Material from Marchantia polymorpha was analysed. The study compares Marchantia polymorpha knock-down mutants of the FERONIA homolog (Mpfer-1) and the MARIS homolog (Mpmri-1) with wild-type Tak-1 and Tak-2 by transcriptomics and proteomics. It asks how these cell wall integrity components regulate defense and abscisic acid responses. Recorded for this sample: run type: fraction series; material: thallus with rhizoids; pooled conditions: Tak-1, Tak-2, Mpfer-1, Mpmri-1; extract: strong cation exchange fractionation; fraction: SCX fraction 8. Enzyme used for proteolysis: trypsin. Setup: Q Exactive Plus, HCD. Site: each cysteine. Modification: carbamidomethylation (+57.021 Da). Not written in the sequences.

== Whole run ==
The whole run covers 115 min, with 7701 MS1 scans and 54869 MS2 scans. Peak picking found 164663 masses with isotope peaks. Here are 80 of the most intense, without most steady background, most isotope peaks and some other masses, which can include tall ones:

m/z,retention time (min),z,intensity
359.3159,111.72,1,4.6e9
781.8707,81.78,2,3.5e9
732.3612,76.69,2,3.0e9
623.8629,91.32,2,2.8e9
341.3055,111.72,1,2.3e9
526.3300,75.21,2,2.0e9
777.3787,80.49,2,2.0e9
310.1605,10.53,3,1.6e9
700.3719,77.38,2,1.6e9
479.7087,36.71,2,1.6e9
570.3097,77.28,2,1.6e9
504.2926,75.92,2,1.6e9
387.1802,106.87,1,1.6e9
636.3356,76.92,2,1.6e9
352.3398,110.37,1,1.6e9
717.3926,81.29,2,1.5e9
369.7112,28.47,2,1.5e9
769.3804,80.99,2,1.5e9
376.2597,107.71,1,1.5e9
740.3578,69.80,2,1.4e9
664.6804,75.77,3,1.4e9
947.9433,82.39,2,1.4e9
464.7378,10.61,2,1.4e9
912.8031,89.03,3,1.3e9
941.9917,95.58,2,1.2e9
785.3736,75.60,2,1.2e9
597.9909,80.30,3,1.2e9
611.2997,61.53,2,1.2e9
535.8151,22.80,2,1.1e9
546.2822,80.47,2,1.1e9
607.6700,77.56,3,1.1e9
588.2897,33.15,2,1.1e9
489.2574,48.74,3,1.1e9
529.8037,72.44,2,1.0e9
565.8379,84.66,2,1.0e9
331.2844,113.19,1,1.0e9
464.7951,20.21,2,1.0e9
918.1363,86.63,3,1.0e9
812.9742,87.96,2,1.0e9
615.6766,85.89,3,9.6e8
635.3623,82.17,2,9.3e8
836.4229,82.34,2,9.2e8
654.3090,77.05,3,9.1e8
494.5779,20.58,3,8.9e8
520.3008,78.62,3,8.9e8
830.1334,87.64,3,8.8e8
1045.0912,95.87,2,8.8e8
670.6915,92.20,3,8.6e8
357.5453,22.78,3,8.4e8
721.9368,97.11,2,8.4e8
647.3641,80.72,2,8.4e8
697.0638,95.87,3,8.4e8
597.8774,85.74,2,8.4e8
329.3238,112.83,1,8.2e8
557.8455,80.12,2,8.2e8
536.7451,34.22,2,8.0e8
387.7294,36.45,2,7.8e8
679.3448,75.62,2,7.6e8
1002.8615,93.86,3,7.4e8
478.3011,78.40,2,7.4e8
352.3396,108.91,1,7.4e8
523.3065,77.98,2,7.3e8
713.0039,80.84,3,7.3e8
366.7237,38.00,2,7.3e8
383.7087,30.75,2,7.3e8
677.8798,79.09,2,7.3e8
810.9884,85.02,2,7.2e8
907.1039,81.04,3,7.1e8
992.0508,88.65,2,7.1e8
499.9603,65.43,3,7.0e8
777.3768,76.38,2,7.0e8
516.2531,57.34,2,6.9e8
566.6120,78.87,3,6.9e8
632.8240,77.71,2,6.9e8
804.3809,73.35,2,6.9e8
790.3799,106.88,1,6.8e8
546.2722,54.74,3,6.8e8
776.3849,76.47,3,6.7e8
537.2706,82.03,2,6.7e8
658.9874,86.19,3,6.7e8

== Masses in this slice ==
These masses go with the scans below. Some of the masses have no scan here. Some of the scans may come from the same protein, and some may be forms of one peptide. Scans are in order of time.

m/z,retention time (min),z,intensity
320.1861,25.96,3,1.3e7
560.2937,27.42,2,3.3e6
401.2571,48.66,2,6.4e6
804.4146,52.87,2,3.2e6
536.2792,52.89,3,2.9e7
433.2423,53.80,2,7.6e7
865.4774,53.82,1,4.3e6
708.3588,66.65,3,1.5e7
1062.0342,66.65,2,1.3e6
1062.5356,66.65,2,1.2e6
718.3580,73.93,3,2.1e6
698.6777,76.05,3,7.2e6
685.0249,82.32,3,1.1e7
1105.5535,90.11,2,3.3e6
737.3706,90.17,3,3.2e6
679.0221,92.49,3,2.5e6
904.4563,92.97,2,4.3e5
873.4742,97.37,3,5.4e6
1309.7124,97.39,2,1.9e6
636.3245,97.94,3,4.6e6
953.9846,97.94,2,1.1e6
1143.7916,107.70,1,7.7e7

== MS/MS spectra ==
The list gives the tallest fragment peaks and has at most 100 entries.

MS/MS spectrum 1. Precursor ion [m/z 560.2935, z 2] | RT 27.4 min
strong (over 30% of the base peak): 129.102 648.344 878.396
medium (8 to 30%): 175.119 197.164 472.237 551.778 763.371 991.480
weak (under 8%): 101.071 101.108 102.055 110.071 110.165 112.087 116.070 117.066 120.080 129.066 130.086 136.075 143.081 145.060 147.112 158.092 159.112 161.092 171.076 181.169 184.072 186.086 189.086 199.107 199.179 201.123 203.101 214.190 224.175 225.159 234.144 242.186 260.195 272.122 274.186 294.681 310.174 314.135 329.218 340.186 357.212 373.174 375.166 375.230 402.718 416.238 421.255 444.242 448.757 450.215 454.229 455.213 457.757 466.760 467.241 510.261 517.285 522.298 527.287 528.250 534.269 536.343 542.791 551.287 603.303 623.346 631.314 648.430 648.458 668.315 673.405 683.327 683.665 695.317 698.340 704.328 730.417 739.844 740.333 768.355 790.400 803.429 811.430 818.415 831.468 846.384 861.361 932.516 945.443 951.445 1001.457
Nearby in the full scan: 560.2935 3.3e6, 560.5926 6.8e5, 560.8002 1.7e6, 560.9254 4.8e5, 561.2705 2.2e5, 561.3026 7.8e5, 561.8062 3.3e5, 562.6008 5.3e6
Matched peaks: [(648.344, "y5+"), (878.396, "y7+"), (991.480, "y8+"), (763.371, "y6+"), (472.237, "b4+"), (551.778, "p-NH3++"), (175.119, "y1+"), (101.108, "a1+"), (242.186, "b2+"), (357.212, "b3+"), (455.213, "b4-NH3+"), (136.075, "Y immonium"), (551.287, "y4+"), (224.175, "b2-H2O+"), (214.190, "a2+"), (631.314, "y5-NH3+"), (444.242, "a4+"), (340.186, "b3-NH3+"), (225.159, "b2-NH3+"), (158.092, "y1-NH3+"), (112.087, "R-NH3 immonium"), (375.166, "int. PNY"), (534.269, "y4-NH3+"), (274.186, "y2+"), (454.229, "b4-H2O+"), (683.327, "b6+"), (329.218, "a3+")]
Leading candidate: KIDDPNYVR, confident
Protein: 2-isopropylmalate synthase (AXG93_1200s1730, A0A176WL07)

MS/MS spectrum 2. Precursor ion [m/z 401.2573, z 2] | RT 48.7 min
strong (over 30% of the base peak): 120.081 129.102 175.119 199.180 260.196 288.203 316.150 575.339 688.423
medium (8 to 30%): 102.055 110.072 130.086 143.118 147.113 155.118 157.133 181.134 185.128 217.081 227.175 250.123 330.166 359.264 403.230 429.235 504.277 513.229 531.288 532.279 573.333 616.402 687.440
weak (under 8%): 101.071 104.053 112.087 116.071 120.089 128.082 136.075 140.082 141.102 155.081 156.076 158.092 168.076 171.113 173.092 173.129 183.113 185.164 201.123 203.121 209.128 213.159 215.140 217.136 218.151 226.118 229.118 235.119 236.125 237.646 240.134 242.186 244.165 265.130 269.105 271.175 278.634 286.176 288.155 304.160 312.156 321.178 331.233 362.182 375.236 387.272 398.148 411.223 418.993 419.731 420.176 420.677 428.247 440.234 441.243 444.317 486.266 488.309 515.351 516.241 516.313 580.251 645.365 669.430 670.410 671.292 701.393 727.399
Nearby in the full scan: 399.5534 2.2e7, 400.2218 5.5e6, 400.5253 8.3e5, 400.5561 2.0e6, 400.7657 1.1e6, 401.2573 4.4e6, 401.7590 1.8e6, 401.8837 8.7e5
Matched peaks: [(575.339, "y5+"), (199.180, "a2+"), (688.423, "y6+"), (316.150, "int. SEV"), (129.102, "y1-H2O+"), (260.196, "y2+"), (147.113, "y1+"), (429.235, "int. LSEV"), (227.175, "b2+"), (130.086, "y1-NH3+"), (359.264, "y3+"), (102.055, "E immonium"), (330.166, "int. LSE"), (670.410, "y6-H2O+"), (312.156, "int. LSE-H2O"), (488.309, "y4+"), (242.186, "y2-H2O+")]
Leading candidate: ILSEVIK, fairly confident
Protein: 2-isopropylmalate synthase (AXG93_1200s1730, A0A176WL07)

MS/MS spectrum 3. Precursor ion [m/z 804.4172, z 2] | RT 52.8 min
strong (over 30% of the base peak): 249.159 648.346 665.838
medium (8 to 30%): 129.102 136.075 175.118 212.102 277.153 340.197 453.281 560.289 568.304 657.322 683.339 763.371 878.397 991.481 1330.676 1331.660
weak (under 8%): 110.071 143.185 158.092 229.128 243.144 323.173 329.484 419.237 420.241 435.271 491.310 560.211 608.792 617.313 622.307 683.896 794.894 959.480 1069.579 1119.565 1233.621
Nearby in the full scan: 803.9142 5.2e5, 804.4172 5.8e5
Matched peaks: [(665.838, "y11++"), (648.346, "y5+"), (249.159, "a2+"), (1330.676, "y11+"), (991.481, "y8+"), (878.397, "y7+"), (212.102, "int. PN"), (340.197, "int. PNK"), (657.322, "y11-NH3++"), (560.289, "y9++"), (763.371, "y6+"), (453.281, "int. IPNK"), (136.075, "Y immonium"), (175.118, "y1+"), (568.304, "int. PNKID"), (277.153, "b2+"), (617.313, "y10++"), (1233.621, "y10+"), (243.144, "int. NK"), (419.237, "y3-H2O+"), (959.480, "b8+"), (158.092, "y1-NH3+")]
Leading candidate: YIPNKIDDPNYVR as its M+1 isotope, confident
Protein: 2-isopropylmalate synthase (AXG93_1200s1730, A0A176WL07)

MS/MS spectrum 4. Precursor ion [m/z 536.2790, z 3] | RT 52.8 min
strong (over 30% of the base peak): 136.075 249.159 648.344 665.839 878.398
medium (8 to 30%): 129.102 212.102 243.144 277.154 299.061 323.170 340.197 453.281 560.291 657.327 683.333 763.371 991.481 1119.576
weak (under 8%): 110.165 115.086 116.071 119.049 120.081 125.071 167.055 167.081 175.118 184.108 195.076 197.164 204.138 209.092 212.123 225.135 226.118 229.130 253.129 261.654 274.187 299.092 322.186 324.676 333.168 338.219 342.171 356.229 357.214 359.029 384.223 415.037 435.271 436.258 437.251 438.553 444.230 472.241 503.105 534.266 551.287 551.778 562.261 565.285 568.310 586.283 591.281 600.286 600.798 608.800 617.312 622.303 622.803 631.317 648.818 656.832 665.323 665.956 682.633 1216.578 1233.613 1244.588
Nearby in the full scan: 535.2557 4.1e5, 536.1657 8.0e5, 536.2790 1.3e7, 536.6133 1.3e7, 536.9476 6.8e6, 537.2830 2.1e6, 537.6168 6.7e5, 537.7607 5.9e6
Compared with scan 1, the neutral mass is about 487.24 Da heavier. Recurring here: that scan's y1+, y2+, y4+, y5+, y6+, y7+ and y8+.
Matched peaks: [(249.159, "a2+"), (136.075, "Y immonium"), (648.344, "y5+"), (665.839, "y11++"), (878.398, "y7+"), (991.481, "y8+"), (212.102, "int. PN"), (763.371, "y6+"), (277.154, "b2+"), (683.333, "int. PNKIDD"), (453.281, "int. IPNK"), (657.327, "y11-NH3++"), (340.197, "int. PNK"), (560.291, "y9++"), (1119.576, "y9+"), (243.144, "int. NK"), (617.312, "y10++"), (175.118, "y1+"), (568.310, "int. PNKID"), (324.676, "y5++"), (437.251, "y3+"), (551.287, "y4+"), (444.230, "y11+++"), (184.108, "int. PN-CO"), (608.800, "y10-NH3++"), (274.187, "y2+"), (631.317, "y5-NH3+"), (656.832, "y11-H2O++"), (472.241, "int. KIDD"), (356.229, "int. NKI"), (1233.613, "y10+"), (551.778, "y9-NH3++"), (534.266, "y4-NH3+"), (357.214, "int. KID")]
Leading candidate: YIPNKIDDPNYVR, confident
Protein: 2-isopropylmalate synthase (AXG93_1200s1730, A0A176WL07)

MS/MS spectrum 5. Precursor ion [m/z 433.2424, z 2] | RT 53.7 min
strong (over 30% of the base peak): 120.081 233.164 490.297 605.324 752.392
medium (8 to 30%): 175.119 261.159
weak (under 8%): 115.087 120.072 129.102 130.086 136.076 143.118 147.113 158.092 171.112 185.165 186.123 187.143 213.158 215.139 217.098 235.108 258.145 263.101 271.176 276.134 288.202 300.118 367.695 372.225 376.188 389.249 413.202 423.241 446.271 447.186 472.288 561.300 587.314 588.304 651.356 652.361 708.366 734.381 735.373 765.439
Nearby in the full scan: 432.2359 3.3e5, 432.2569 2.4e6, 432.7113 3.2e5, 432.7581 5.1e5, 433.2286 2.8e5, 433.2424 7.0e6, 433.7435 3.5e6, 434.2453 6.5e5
Matched peaks: [(605.324, "y5+"), (752.392, "y6+"), (233.164, "a2+"), (120.081, "F immonium"), (490.297, "y4+"), (175.119, "y1+"), (261.159, "b2+"), (389.249, "y3+"), (587.314, "y5-H2O+"), (734.381, "y6-H2O+"), (271.176, "y2-NH3+"), (263.101, "int. FD"), (367.695, "y6-H2O++"), (187.143, "int. TL-CO"), (372.225, "y3-NH3+"), (215.139, "int. TL"), (288.202, "y2+"), (376.188, "b3+"), (158.092, "y1-NH3+"), (235.108, "int. FD-CO"), (735.373, "y6-NH3+"), (472.288, "y4-H2O+")]
Leading candidate: IFDTTLR, confident
Protein: 2-isopropylmalate synthase (AXG93_1200s1730, A0A176WL07)

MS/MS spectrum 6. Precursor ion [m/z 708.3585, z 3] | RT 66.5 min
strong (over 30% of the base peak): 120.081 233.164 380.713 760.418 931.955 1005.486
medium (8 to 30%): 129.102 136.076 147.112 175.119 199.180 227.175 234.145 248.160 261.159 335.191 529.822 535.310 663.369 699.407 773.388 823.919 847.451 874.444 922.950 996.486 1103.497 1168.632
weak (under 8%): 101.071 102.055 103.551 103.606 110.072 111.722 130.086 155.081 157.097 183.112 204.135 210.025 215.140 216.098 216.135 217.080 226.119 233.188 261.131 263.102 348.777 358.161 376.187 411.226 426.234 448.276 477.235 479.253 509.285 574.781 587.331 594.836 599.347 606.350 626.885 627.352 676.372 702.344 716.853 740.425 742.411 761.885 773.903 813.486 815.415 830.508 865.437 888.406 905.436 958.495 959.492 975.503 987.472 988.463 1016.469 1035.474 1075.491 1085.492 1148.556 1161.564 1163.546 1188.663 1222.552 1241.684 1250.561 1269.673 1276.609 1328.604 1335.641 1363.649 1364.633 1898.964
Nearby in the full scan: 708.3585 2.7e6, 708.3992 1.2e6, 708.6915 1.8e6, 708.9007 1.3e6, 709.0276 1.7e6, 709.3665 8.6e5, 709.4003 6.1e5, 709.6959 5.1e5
Matched peaks: [(931.955, "y18++"), (233.164, "a2+"), (120.081, "F immonium"), (760.418, "y8+"), (1005.486, "y19++"), (380.713, "y8++"), (874.444, "y17++"), (261.159, "b2+"), (129.102, "y1-H2O+"), (147.112, "y1+"), (922.950, "y18-H2O++"), (823.919, "y16++"), (663.369, "y7+"), (335.191, "y3+"), (773.388, "y15++"), (234.145, "y2+"), (996.486, "y19-H2O++"), (535.310, "y5+"), (716.853, "y14++"), (1148.556, "b10+"), (130.086, "y1-NH3+"), (376.187, "b3+"), (1276.609, "b11+"), (1363.649, "b12+"), (101.071, "Q immonium"), (215.140, "int. TL"), (448.276, "y4+"), (865.437, "y17-H2O++"), (606.350, "y6+"), (975.503, "y10+"), (216.135, "y2-H2O+"), (155.081, "int. PG"), (742.411, "y8-H2O+"), (263.102, "int. FD"), (479.253, "y10-H2O++"), (217.080, "int. DT"), (102.055, "E immonium"), (574.781, "b10++"), (1161.564, "y12+"), (958.495, "y10-NH3+"), (216.098, "int. QS"), (702.344, "p-H2O+++"), (815.415, "y16-NH3++"), (226.119, "int. PGA"), (477.235, "b4+"), (426.234, "int. PGASL")]
Leading candidate: IFDTTLRDGEQSPGASLTSK, confident
Protein: 2-isopropylmalate synthase (AXG93_1200s1730, A0A176WL07)
Likely also present: LEDLRIPPAYTK (2+, m/z 708.40): y2+ 248.160, b3+ 358.161, y3+ 411.226, b6+ 740.425, b10+ 1168.632, b11+ 1269.673

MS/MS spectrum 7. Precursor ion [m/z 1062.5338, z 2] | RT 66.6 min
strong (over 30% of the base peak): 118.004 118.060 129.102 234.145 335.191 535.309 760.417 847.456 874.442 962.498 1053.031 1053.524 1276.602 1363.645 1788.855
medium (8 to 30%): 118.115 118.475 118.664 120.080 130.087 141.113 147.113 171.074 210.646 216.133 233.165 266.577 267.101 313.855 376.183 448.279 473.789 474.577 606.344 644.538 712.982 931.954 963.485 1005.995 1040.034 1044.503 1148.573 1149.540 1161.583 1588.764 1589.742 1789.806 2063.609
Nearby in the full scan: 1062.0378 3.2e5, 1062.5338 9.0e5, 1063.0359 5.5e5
Matched peaks: [(1363.645, "b12+"), (1053.524, "p-NH3++"), (760.417, "y8+"), (335.191, "y3+"), (874.442, "y17++"), (1053.031, "p-H2O++"), (234.145, "y2+"), (535.309, "y5+"), (847.456, "b7+"), (1276.602, "b11+"), (962.498, "b8+"), (129.102, "y1-H2O+"), (1788.855, "b17+"), (1588.764, "b15+"), (931.954, "y18++"), (147.113, "y1+"), (1148.573, "b10+"), (376.183, "b3+"), (606.344, "y6+"), (1161.583, "y12+"), (448.279, "y4+"), (120.080, "F immonium"), (216.133, "y2-H2O+"), (233.165, "a2+"), (130.087, "y1-NH3+")]
Leading candidate: IFDTTLRDGEQSPGASLTSK as its M+1 isotope, confident
Protein: 2-isopropylmalate synthase (AXG93_1200s1730, A0A176WL07)

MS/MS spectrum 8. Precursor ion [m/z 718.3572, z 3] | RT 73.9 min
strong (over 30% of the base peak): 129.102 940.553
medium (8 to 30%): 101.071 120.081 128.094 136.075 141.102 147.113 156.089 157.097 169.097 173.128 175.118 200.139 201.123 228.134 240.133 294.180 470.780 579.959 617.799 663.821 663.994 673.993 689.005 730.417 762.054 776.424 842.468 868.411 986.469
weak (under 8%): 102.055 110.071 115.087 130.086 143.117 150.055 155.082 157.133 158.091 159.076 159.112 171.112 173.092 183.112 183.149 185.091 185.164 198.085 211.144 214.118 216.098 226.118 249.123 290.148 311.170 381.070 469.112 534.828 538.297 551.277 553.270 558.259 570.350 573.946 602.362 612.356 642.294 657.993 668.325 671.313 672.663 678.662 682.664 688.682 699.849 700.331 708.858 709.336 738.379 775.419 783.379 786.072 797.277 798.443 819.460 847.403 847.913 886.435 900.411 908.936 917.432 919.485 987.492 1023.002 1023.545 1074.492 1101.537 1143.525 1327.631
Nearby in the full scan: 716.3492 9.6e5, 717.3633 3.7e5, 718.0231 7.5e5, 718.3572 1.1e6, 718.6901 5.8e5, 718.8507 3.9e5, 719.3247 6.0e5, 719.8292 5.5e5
Matched peaks: no ion series assigned
Leading candidate: none found

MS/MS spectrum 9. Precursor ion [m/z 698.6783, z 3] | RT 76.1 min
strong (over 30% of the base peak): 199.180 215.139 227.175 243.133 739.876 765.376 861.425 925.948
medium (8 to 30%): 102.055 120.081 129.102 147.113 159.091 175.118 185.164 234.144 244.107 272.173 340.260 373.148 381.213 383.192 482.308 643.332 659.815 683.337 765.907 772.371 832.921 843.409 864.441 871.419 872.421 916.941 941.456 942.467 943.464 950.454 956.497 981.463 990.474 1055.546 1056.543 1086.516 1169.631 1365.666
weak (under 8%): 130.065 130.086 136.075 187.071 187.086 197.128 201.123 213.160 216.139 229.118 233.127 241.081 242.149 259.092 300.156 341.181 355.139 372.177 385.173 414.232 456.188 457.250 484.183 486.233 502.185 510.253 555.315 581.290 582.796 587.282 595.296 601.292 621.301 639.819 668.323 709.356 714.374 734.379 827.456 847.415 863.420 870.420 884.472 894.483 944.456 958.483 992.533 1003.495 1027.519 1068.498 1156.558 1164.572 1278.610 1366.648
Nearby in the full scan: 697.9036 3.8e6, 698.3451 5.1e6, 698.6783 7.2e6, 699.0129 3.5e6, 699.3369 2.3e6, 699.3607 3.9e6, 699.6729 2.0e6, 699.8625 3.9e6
Matched peaks: [(215.139, "a2+"), (765.376, "y7+"), (243.133, "b2+"), (925.948, "y17++"), (739.876, "y14++"), (861.425, "y16++"), (129.102, "y1-H2O+"), (683.337, "y13++"), (159.091, "W immonium"), (990.474, "y18++"), (234.144, "y2+"), (381.213, "y3+"), (120.081, "F immonium"), (102.055, "E immonium"), (1365.666, "y13+"), (373.148, "int. EGW"), (383.192, "y7++"), (147.113, "y1+"), (916.941, "y17-H2O++"), (864.441, "y8+"), (832.921, "y15++"), (244.107, "int. GW"), (981.463, "y18-H2O++"), (197.128, "int. VP"), (216.139, "a2+ isotope"), (201.123, "int. LS"), (992.533, "y9+"), (639.819, "y12++"), (372.177, "b3+"), (1164.572, "y11+"), (385.173, "int. PSAE"), (668.323, "y6+"), (510.253, "y4+"), (581.290, "y5+"), (130.086, "y1-NH3+"), (355.139, "int. EGW-H2O"), (241.081, "int. EE-H2O"), (847.415, "y8-NH3+"), (259.092, "int. EE"), (582.796, "y11++"), (486.233, "int. EGWL"), (187.071, "int. EG")]
Leading candidate: LEEGWLSNGDKVPSAEFSK as its M+1 isotope, confident
Protein: Peptidyl-prolyl cis-trans isomerase (AXG93_1502s1110, A0A176WEJ2)

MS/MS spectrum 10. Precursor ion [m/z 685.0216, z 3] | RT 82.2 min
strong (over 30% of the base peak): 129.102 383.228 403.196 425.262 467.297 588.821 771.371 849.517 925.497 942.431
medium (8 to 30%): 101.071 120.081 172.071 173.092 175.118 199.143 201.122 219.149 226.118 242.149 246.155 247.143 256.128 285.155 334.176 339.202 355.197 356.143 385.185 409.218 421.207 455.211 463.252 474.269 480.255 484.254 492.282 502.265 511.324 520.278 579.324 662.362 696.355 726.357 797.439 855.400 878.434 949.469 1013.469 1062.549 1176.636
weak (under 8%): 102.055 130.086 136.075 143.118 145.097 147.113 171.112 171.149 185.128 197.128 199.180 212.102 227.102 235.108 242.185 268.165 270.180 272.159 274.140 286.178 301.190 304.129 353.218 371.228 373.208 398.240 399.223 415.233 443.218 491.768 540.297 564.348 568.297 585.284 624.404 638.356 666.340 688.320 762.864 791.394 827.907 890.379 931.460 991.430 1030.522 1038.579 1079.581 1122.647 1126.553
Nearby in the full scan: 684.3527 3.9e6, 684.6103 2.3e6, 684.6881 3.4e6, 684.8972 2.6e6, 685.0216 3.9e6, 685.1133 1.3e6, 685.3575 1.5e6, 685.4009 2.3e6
Matched peaks: [(925.497, "b8+"), (942.431, "y8+"), (480.255, "y4+"), (878.434, "y8-CH4SO+"), (579.324, "y5+"), (1013.469, "y9+"), (797.439, "b7+"), (175.118, "y1+"), (409.218, "y3+"), (101.071, "Q immonium"), (949.469, "y9-CH4SO+"), (726.357, "y6+"), (246.155, "y2+"), (662.362, "y6-CH4SO+"), (463.252, "b8++"), (855.400, "y7+"), (1062.549, "y10-CH4SO+"), (666.340, "b6-H2O+"), (399.223, "b7++"), (1038.579, "b9+"), (1126.553, "y10+"), (585.284, "b5+"), (102.055, "E immonium"), (136.075, "Y immonium")]
Leading candidate: KTPEEVIQIASEM[Oxidation]VAYAR as its M+2 isotope, confident
Protein: 2-isopropylmalate synthase (AXG93_1200s1730, A0A176WL07)

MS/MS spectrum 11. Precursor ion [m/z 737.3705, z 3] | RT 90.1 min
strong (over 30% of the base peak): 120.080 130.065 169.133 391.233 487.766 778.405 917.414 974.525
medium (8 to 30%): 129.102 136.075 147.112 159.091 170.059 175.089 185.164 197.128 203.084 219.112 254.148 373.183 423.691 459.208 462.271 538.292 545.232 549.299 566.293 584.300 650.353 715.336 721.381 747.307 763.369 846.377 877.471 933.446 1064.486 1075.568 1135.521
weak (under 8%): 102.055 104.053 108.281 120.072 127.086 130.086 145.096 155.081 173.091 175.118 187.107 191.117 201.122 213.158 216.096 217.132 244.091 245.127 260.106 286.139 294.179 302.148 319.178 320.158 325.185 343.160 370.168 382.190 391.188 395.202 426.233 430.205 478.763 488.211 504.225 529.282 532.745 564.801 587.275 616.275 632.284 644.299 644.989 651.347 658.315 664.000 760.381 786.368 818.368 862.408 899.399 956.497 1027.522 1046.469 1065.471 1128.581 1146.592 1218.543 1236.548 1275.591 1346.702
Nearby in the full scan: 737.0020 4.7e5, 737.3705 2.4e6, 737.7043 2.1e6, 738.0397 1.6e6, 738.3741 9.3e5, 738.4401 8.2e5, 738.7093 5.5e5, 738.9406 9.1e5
Matched peaks: [(974.525, "y10+"), (120.080, "F immonium"), (778.405, "y8+"), (487.766, "y10++"), (391.233, "y3+"), (917.414, "b9+"), (169.133, "int. PV-CO"), (877.471, "y9+"), (197.128, "int. PV"), (650.353, "y6+"), (1064.486, "b10+"), (846.377, "b8+"), (538.292, "y11++"), (1075.568, "y11+"), (747.307, "b7+"), (147.112, "y1+"), (254.148, "int. PVG"), (1135.521, "b11+"), (175.089, "a2+"), (129.102, "y1-H2O+"), (462.271, "y4+"), (549.299, "y5+"), (373.183, "int. PFQ"), (721.381, "y7+"), (203.084, "b2+"), (219.112, "int. AF"), (104.053, "M immonium"), (217.132, "int. PF-CO"), (155.081, "int. GP"), (245.127, "int. PF"), (302.148, "int. GPF"), (173.091, "int. AT"), (1218.543, "b12-H2O+"), (430.205, "int. GPFQ"), (564.801, "y12-H2O++"), (216.096, "int. QD-CO"), (658.315, "int. PFQDVA"), (899.399, "b9-H2O+"), (260.106, "b3+"), (529.282, "y11-H2O++"), (127.086, "int. GP-CO"), (130.086, "y1-NH3+"), (325.185, "int. PVGA"), (294.179, "y2+"), (488.211, "int. PFQD"), (286.139, "int. DVA"), (426.233, "int. PVGAT"), (632.284, "b6+"), (320.158, "int. FAT"), (244.091, "int. QD"), (145.096, "int. AT-CO"), (1236.548, "b12+"), (478.763, "y10-H2O++"), (1046.469, "b10-H2O+"), (191.117, "int. AF-CO"), (343.160, "int. QDV"), (1346.702, "y14-H2O+"), (504.225, "b5+")]
Leading candidate: MAGPFQDVAFATPVGATSAPFK, confident
Protein: Peptidyl-prolyl cis-trans isomerase (AXG93_1502s1110, A0A176WEJ2)

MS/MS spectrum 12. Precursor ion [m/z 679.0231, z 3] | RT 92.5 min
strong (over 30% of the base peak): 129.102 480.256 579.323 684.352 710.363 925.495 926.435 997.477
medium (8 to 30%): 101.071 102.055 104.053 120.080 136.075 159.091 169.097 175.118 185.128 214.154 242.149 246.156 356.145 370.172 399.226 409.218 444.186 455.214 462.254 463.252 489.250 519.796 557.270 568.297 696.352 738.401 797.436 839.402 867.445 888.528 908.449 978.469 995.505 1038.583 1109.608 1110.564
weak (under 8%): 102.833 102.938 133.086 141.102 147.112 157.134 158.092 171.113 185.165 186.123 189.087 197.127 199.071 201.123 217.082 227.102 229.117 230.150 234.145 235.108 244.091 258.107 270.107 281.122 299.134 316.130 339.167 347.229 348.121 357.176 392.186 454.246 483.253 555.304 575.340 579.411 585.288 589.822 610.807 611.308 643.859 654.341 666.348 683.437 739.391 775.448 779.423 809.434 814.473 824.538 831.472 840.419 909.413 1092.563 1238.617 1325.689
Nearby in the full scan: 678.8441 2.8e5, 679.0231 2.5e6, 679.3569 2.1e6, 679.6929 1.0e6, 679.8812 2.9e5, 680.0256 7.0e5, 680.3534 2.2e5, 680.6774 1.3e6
Matched peaks: [(926.435, "y8+"), (925.495, "b8+"), (480.256, "y4+"), (997.477, "y9+"), (579.323, "y5+"), (710.363, "y6+"), (684.352, "b6+"), (101.071, "Q immonium"), (409.218, "y3+"), (797.436, "b7+"), (242.149, "int. IQ"), (175.118, "y1+"), (839.402, "y7+"), (1110.564, "y10+"), (463.252, "b8++"), (519.796, "b9++"), (455.214, "y8-NH3++"), (136.075, "Y immonium"), (399.226, "b7++"), (1038.583, "b9+"), (102.055, "E immonium"), (696.352, "int. PEEVIQ"), (246.156, "y2+"), (185.128, "int. IA"), (568.297, "int. PEEVI"), (214.154, "int. IQ-CO"), (104.053, "M immonium"), (356.145, "int. PEE"), (1109.608, "b10+"), (779.423, "b7-H2O+"), (654.341, "b12-H2O++"), (666.348, "b6-H2O+"), (611.308, "y11-NH3++"), (227.102, "int. PE"), (1325.689, "b12+"), (201.123, "int. EV-CO"), (217.082, "int. SE"), (157.134, "int. IA-CO"), (199.071, "int. SE-H2O"), (1238.617, "y11+"), (585.288, "b5+"), (392.186, "y3-NH3+"), (189.087, "int. SE-CO"), (230.150, "b2+"), (909.413, "y8-NH3+"), (158.092, "y1-NH3+"), (555.304, "b10++"), (454.246, "b8-H2O++"), (348.121, "int. SEM"), (610.807, "y11-H2O++"), (589.822, "b11-H2O++"), (171.113, "int. VA"), (229.117, "int. EV"), (1092.563, "y10-H2O+"), (235.108, "int. AY")]
Leading candidate: KTPEEVIQIASEMVAYAR, confident
Protein: 2-isopropylmalate synthase (AXG93_1200s1730, A0A176WL07)

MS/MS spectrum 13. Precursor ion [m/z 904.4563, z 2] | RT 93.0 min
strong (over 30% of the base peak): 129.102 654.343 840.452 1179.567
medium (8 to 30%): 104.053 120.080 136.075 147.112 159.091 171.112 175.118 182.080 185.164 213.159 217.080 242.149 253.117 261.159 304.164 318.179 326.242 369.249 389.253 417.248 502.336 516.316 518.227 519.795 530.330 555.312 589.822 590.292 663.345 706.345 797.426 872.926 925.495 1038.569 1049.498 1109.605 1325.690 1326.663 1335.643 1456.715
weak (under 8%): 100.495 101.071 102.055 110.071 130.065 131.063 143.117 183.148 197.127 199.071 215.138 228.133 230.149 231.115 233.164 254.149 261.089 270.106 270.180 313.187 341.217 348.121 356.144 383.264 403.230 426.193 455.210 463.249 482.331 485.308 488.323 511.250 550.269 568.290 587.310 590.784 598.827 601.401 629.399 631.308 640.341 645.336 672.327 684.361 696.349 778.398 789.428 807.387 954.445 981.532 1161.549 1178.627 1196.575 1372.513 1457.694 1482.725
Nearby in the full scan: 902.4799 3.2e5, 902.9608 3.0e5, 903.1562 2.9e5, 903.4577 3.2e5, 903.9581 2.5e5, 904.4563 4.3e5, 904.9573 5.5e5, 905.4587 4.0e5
Against scan 12, the neutral mass is about 227.15 Da lighter. Shared peaks include that scan's b7+, b8+, b8++, b9+, b9++, b10+, b10++ and b12+.
Matched peaks: [(654.343, "b12-H2O++"), (253.117, "y2+"), (182.080, "y1+"), (104.053, "M immonium"), (925.495, "b8+"), (1325.690, "b12+"), (519.795, "b9++"), (136.075, "Y immonium"), (555.312, "b10++"), (663.345, "b12++"), (797.426, "b7+"), (1038.569, "b9+"), (1456.715, "b13+"), (1109.605, "b10+"), (589.822, "b11-H2O++"), (1335.643, "y12-NH3+"), (598.827, "b11++"), (463.249, "b8++"), (356.144, "int. PEE"), (101.071, "Q immonium"), (684.361, "b6+"), (1178.627, "b11-H2O+"), (102.055, "E immonium"), (348.121, "int. SEM"), (341.217, "int. VIQ"), (696.349, "int. PEEVIQ"), (568.290, "int. PEEVI"), (455.210, "int. PEEV"), (313.187, "int. QIA"), (230.149, "b2+"), (778.398, "b14++")]
Leading candidate: KTPEEVIQIASEMVAY, fairly confident
Protein: 2-isopropylmalate synthase (AXG93_1200s1730, A0A176WL07)

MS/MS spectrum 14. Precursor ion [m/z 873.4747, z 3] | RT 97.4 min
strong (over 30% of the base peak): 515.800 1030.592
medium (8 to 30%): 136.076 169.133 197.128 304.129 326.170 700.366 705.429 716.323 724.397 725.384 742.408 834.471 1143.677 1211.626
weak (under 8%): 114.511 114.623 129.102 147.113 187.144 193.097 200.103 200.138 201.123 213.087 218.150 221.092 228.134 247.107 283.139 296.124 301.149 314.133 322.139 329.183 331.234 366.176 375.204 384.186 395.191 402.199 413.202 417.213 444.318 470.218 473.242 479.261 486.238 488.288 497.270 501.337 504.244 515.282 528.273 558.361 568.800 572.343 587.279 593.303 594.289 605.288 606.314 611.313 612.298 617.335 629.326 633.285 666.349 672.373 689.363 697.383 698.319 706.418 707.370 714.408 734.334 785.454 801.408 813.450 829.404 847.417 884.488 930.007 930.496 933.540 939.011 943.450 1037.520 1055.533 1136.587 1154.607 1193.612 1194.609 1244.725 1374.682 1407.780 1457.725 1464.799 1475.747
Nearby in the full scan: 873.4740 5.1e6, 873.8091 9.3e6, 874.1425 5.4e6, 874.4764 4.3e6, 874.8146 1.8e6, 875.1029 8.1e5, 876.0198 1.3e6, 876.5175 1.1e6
Matched peaks: [(1030.592, "y10+"), (515.800, "y10++"), (136.076, "Y immonium"), (742.408, "b8+"), (834.471, "y8+"), (304.129, "int. GYT-H2O"), (169.133, "int. PV-CO"), (725.384, "b8-NH3+"), (724.397, "b8-H2O+"), (705.429, "y7+"), (197.128, "int. PV"), (1211.626, "b13+"), (1143.677, "y11+"), (326.170, "int. IPD"), (558.361, "y6+"), (1244.725, "y12+"), (933.540, "y9+"), (629.326, "b7+"), (218.150, "y2+"), (1154.607, "b12+"), (612.298, "b7-NH3+"), (572.343, "y11++"), (1457.725, "b15-H2O+"), (497.270, "b6-H2O+"), (314.133, "int. PDT"), (1055.533, "b11+"), (1464.799, "y14+"), (515.282, "b6+"), (147.113, "y1+"), (633.285, "int. PDTVGY"), (413.202, "int. PDTV"), (193.097, "int. GY-CO"), (322.139, "int. GYT"), (296.124, "int. PDT-H2O"), (611.313, "b7-H2O+"), (384.186, "b5-H2O+"), (1037.520, "b11-H2O+"), (1136.587, "b12-H2O+"), (283.139, "b4-H2O+"), (501.337, "y5+"), (301.149, "b4+"), (331.234, "y3+"), (930.496, "y18-NH3++"), (930.007, "y18-H2O++"), (129.102, "y1-H2O+"), (587.279, "int. PVEFGG"), (228.134, "int. LN"), (1475.747, "b15+"), (939.011, "y18++"), (200.138, "y2-H2O+"), (221.092, "int. GY"), (473.242, "int. PVEF"), (1194.609, "b13-NH3+"), (200.103, "b3+"), (402.199, "b5+"), (1193.612, "b13-H2O+"), (213.087, "int. PD"), (329.183, "int. TLN"), (1374.682, "b14+"), (201.123, "y2-NH3+"), (375.204, "int. FGGL"), (444.318, "y4+"), (1407.780, "y13+")]
Leading candidate: AGATTLNIPDTVGYTLPVEFGGLIAK, confident
Protein: 2-isopropylmalate synthase (AXG93_1200s1730, A0A176WL07)

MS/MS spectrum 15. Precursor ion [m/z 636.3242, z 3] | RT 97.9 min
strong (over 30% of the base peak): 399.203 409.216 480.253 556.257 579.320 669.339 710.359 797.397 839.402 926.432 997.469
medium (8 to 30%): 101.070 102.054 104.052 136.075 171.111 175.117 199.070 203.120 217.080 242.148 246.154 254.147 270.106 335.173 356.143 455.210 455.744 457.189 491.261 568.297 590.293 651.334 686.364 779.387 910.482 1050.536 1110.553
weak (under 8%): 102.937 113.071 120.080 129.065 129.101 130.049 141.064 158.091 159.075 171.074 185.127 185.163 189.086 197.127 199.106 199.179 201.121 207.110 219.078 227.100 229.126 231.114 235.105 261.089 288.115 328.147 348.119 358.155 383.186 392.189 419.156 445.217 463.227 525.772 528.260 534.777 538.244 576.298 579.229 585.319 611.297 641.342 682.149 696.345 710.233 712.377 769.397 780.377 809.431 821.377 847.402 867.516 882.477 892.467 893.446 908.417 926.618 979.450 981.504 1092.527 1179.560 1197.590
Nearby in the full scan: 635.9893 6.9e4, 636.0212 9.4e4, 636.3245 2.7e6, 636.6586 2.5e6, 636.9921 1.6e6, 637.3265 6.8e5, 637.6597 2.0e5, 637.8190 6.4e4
Against scan 12, the neutral mass is about 128.10 Da lighter. Shared peaks include scan 12's y3+, y4+, y5+, y6+, y7+, y8+, y9+ and y10+. Moved by the same mass: scan 12's b5+ to 457.189 (b4+ here), b6+ to 556.257 (b5+ here), b7+ to 669.339 (b6+ here), b8+ to 797.397 (b7+ here), b9+ to 910.482 (b8+ here).
Matched peaks: [(926.432, "y8+"), (480.253, "y4+"), (797.397, "b7+"), (579.320, "y5+"), (710.359, "y6+"), (556.257, "b5+"), (669.339, "b6+"), (409.216, "y3+"), (997.469, "y9+"), (839.402, "y7+"), (101.070, "Q immonium"), (910.482, "b8+"), (104.052, "M immonium"), (175.117, "y1+"), (102.054, "E immonium"), (779.387, "b7-H2O+"), (455.210, "y8-NH3++"), (217.080, "int. SE"), (246.154, "y2+"), (457.189, "b4+"), (356.143, "int. PEE"), (199.070, "int. SE-H2O"), (136.075, "Y immonium"), (1110.553, "y10+"), (568.297, "int. PEEVI"), (242.148, "int. IQ"), (171.111, "a2+"), (270.106, "int. ASE-H2O"), (1050.536, "b10-H2O+"), (651.334, "b6-H2O+"), (203.120, "int. MV-CO"), (979.450, "y9-H2O+"), (348.119, "int. SEM"), (199.106, "b2+"), (159.075, "int. AS"), (780.377, "b7-NH3+"), (189.086, "int. SE-CO"), (641.342, "a6+"), (538.244, "b5-H2O+"), (235.105, "int. AY"), (185.127, "int. IA"), (229.126, "y2-NH3+"), (141.064, "int. AS-H2O"), (908.417, "y8-H2O+"), (392.189, "y3-NH3+"), (328.147, "b3+"), (893.446, "b8-NH3+"), (227.100, "int. PE"), (528.260, "a5+"), (611.297, "y11-NH3++"), (463.227, "y4-NH3+"), (158.091, "y1-NH3+"), (1197.590, "b11+"), (207.110, "int. AY-CO"), (231.114, "int. MV"), (892.467, "b8-H2O+"), (288.115, "int. ASE"), (261.089, "int. EM"), (419.156, "int. ASEM"), (358.155, "int. EEV")]
Leading candidate: TPEEVIQIASEMVAYAR, confident
Protein: 2-isopropylmalate synthase (AXG93_1200s1730, A0A176WL07)

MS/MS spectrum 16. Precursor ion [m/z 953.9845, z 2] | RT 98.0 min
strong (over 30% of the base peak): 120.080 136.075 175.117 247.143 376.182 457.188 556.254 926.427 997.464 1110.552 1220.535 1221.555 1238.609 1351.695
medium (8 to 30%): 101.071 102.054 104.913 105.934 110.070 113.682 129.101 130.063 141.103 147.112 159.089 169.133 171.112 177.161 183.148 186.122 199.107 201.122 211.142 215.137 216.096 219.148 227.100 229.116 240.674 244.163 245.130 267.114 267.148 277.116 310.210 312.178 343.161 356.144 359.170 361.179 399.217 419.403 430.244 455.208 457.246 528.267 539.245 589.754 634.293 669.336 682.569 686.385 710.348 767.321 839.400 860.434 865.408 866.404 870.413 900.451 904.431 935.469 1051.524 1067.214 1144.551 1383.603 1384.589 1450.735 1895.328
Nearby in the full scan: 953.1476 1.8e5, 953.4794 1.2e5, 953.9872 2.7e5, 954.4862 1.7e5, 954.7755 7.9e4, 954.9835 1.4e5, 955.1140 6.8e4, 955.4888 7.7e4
Same neutral mass as scan 15, at another charge and at about the same time. The peaks in common include that scan's b5+, b6+, y1+, y6+, y7+, y8+, y9+ and y10+.
Matched peaks: [(1238.609, "y11+"), (997.464, "y9+"), (1351.695, "y12+"), (1110.552, "y10+"), (556.254, "b5+"), (136.075, "Y immonium"), (175.117, "y1+"), (926.427, "y8+"), (457.188, "b4+"), (839.400, "y7+"), (199.107, "b2+"), (171.112, "a2+"), (455.208, "y8-NH3++"), (1051.524, "b10-NH3+"), (102.054, "E immonium"), (101.071, "Q immonium"), (669.336, "b6+"), (1450.735, "y13+"), (356.144, "int. PEE"), (710.348, "y6+")]
Leading candidate: TPEEVIQIASEMVAYAR, confident
Protein: 2-isopropylmalate synthase (AXG93_1200s1730, A0A176WL07)

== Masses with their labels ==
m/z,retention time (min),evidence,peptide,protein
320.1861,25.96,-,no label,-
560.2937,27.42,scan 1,KIDDPNYVR,2-isopropylmalate synthase (A0A176WL07)
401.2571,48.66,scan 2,ILSEVIK,2-isopropylmalate synthase (A0A176WL07)
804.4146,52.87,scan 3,YIPNKIDDPNYVR as its M+1 isotope,2-isopropylmalate synthase (A0A176WL07)
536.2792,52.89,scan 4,YIPNKIDDPNYVR,2-isopropylmalate synthase (A0A176WL07)
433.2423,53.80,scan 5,IFDTTLR,2-isopropylmalate synthase (A0A176WL07)
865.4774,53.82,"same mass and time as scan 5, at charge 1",IFDTTLR,2-isopropylmalate synthase (A0A176WL07)
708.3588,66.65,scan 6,IFDTTLRDGEQSPGASLTSK,2-isopropylmalate synthase (A0A176WL07)
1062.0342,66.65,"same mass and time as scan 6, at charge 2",IFDTTLRDGEQSPGASLTSK,2-isopropylmalate synthase (A0A176WL07)
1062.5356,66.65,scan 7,IFDTTLRDGEQSPGASLTSK as its M+1 isotope,2-isopropylmalate synthase (A0A176WL07)
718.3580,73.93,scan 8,no label,-
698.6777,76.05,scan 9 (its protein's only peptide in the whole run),LEEGWLSNGDKVPSAEFSK as its M+1 isotope,Peptidyl-prolyl cis-trans isomerase (A0A176WEJ2) (rests on one peptide)
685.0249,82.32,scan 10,KTPEEVIQIASEM[Oxidation]VAYAR as its M+2 isotope,2-isopropylmalate synthase (A0A176WL07)
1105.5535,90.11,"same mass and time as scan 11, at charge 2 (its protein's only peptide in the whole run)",MAGPFQDVAFATPVGATSAPFK,Peptidyl-prolyl cis-trans isomerase (A0A176WEJ2) (rests on one peptide)
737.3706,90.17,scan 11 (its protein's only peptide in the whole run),MAGPFQDVAFATPVGATSAPFK,Peptidyl-prolyl cis-trans isomerase (A0A176WEJ2) (rests on one peptide)
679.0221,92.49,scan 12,KTPEEVIQIASEMVAYAR,2-isopropylmalate synthase (A0A176WL07)
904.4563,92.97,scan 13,KTPEEVIQIASEMVAY,2-isopropylmalate synthase (A0A176WL07)
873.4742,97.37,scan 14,AGATTLNIPDTVGYTLPVEFGGLIAK,2-isopropylmalate synthase (A0A176WL07)
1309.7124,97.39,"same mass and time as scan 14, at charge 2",AGATTLNIPDTVGYTLPVEFGGLIAK,2-isopropylmalate synthase (A0A176WL07)
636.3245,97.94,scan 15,TPEEVIQIASEMVAYAR,2-isopropylmalate synthase (A0A176WL07)
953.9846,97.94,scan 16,TPEEVIQIASEMVAYAR,2-isopropylmalate synthase (A0A176WL07)
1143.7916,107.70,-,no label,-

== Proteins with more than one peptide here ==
- Scans 1, 2, 3, 4, 5, 6, 7, 10, 12, 13, 14, 15 and 16: 9 peptides of 2-isopropylmalate synthase (AXG93_1200s1730, A0A176WL07). These scans cover residues 88-120, 215-232 and 257-289 of its 643 residues.
- Scans 9 and 11: 2 peptides of Peptidyl-prolyl cis-trans isomerase (AXG93_1502s1110, A0A176WEJ2). These scans cover residues 66-84 and 109-130 of its 145 residues.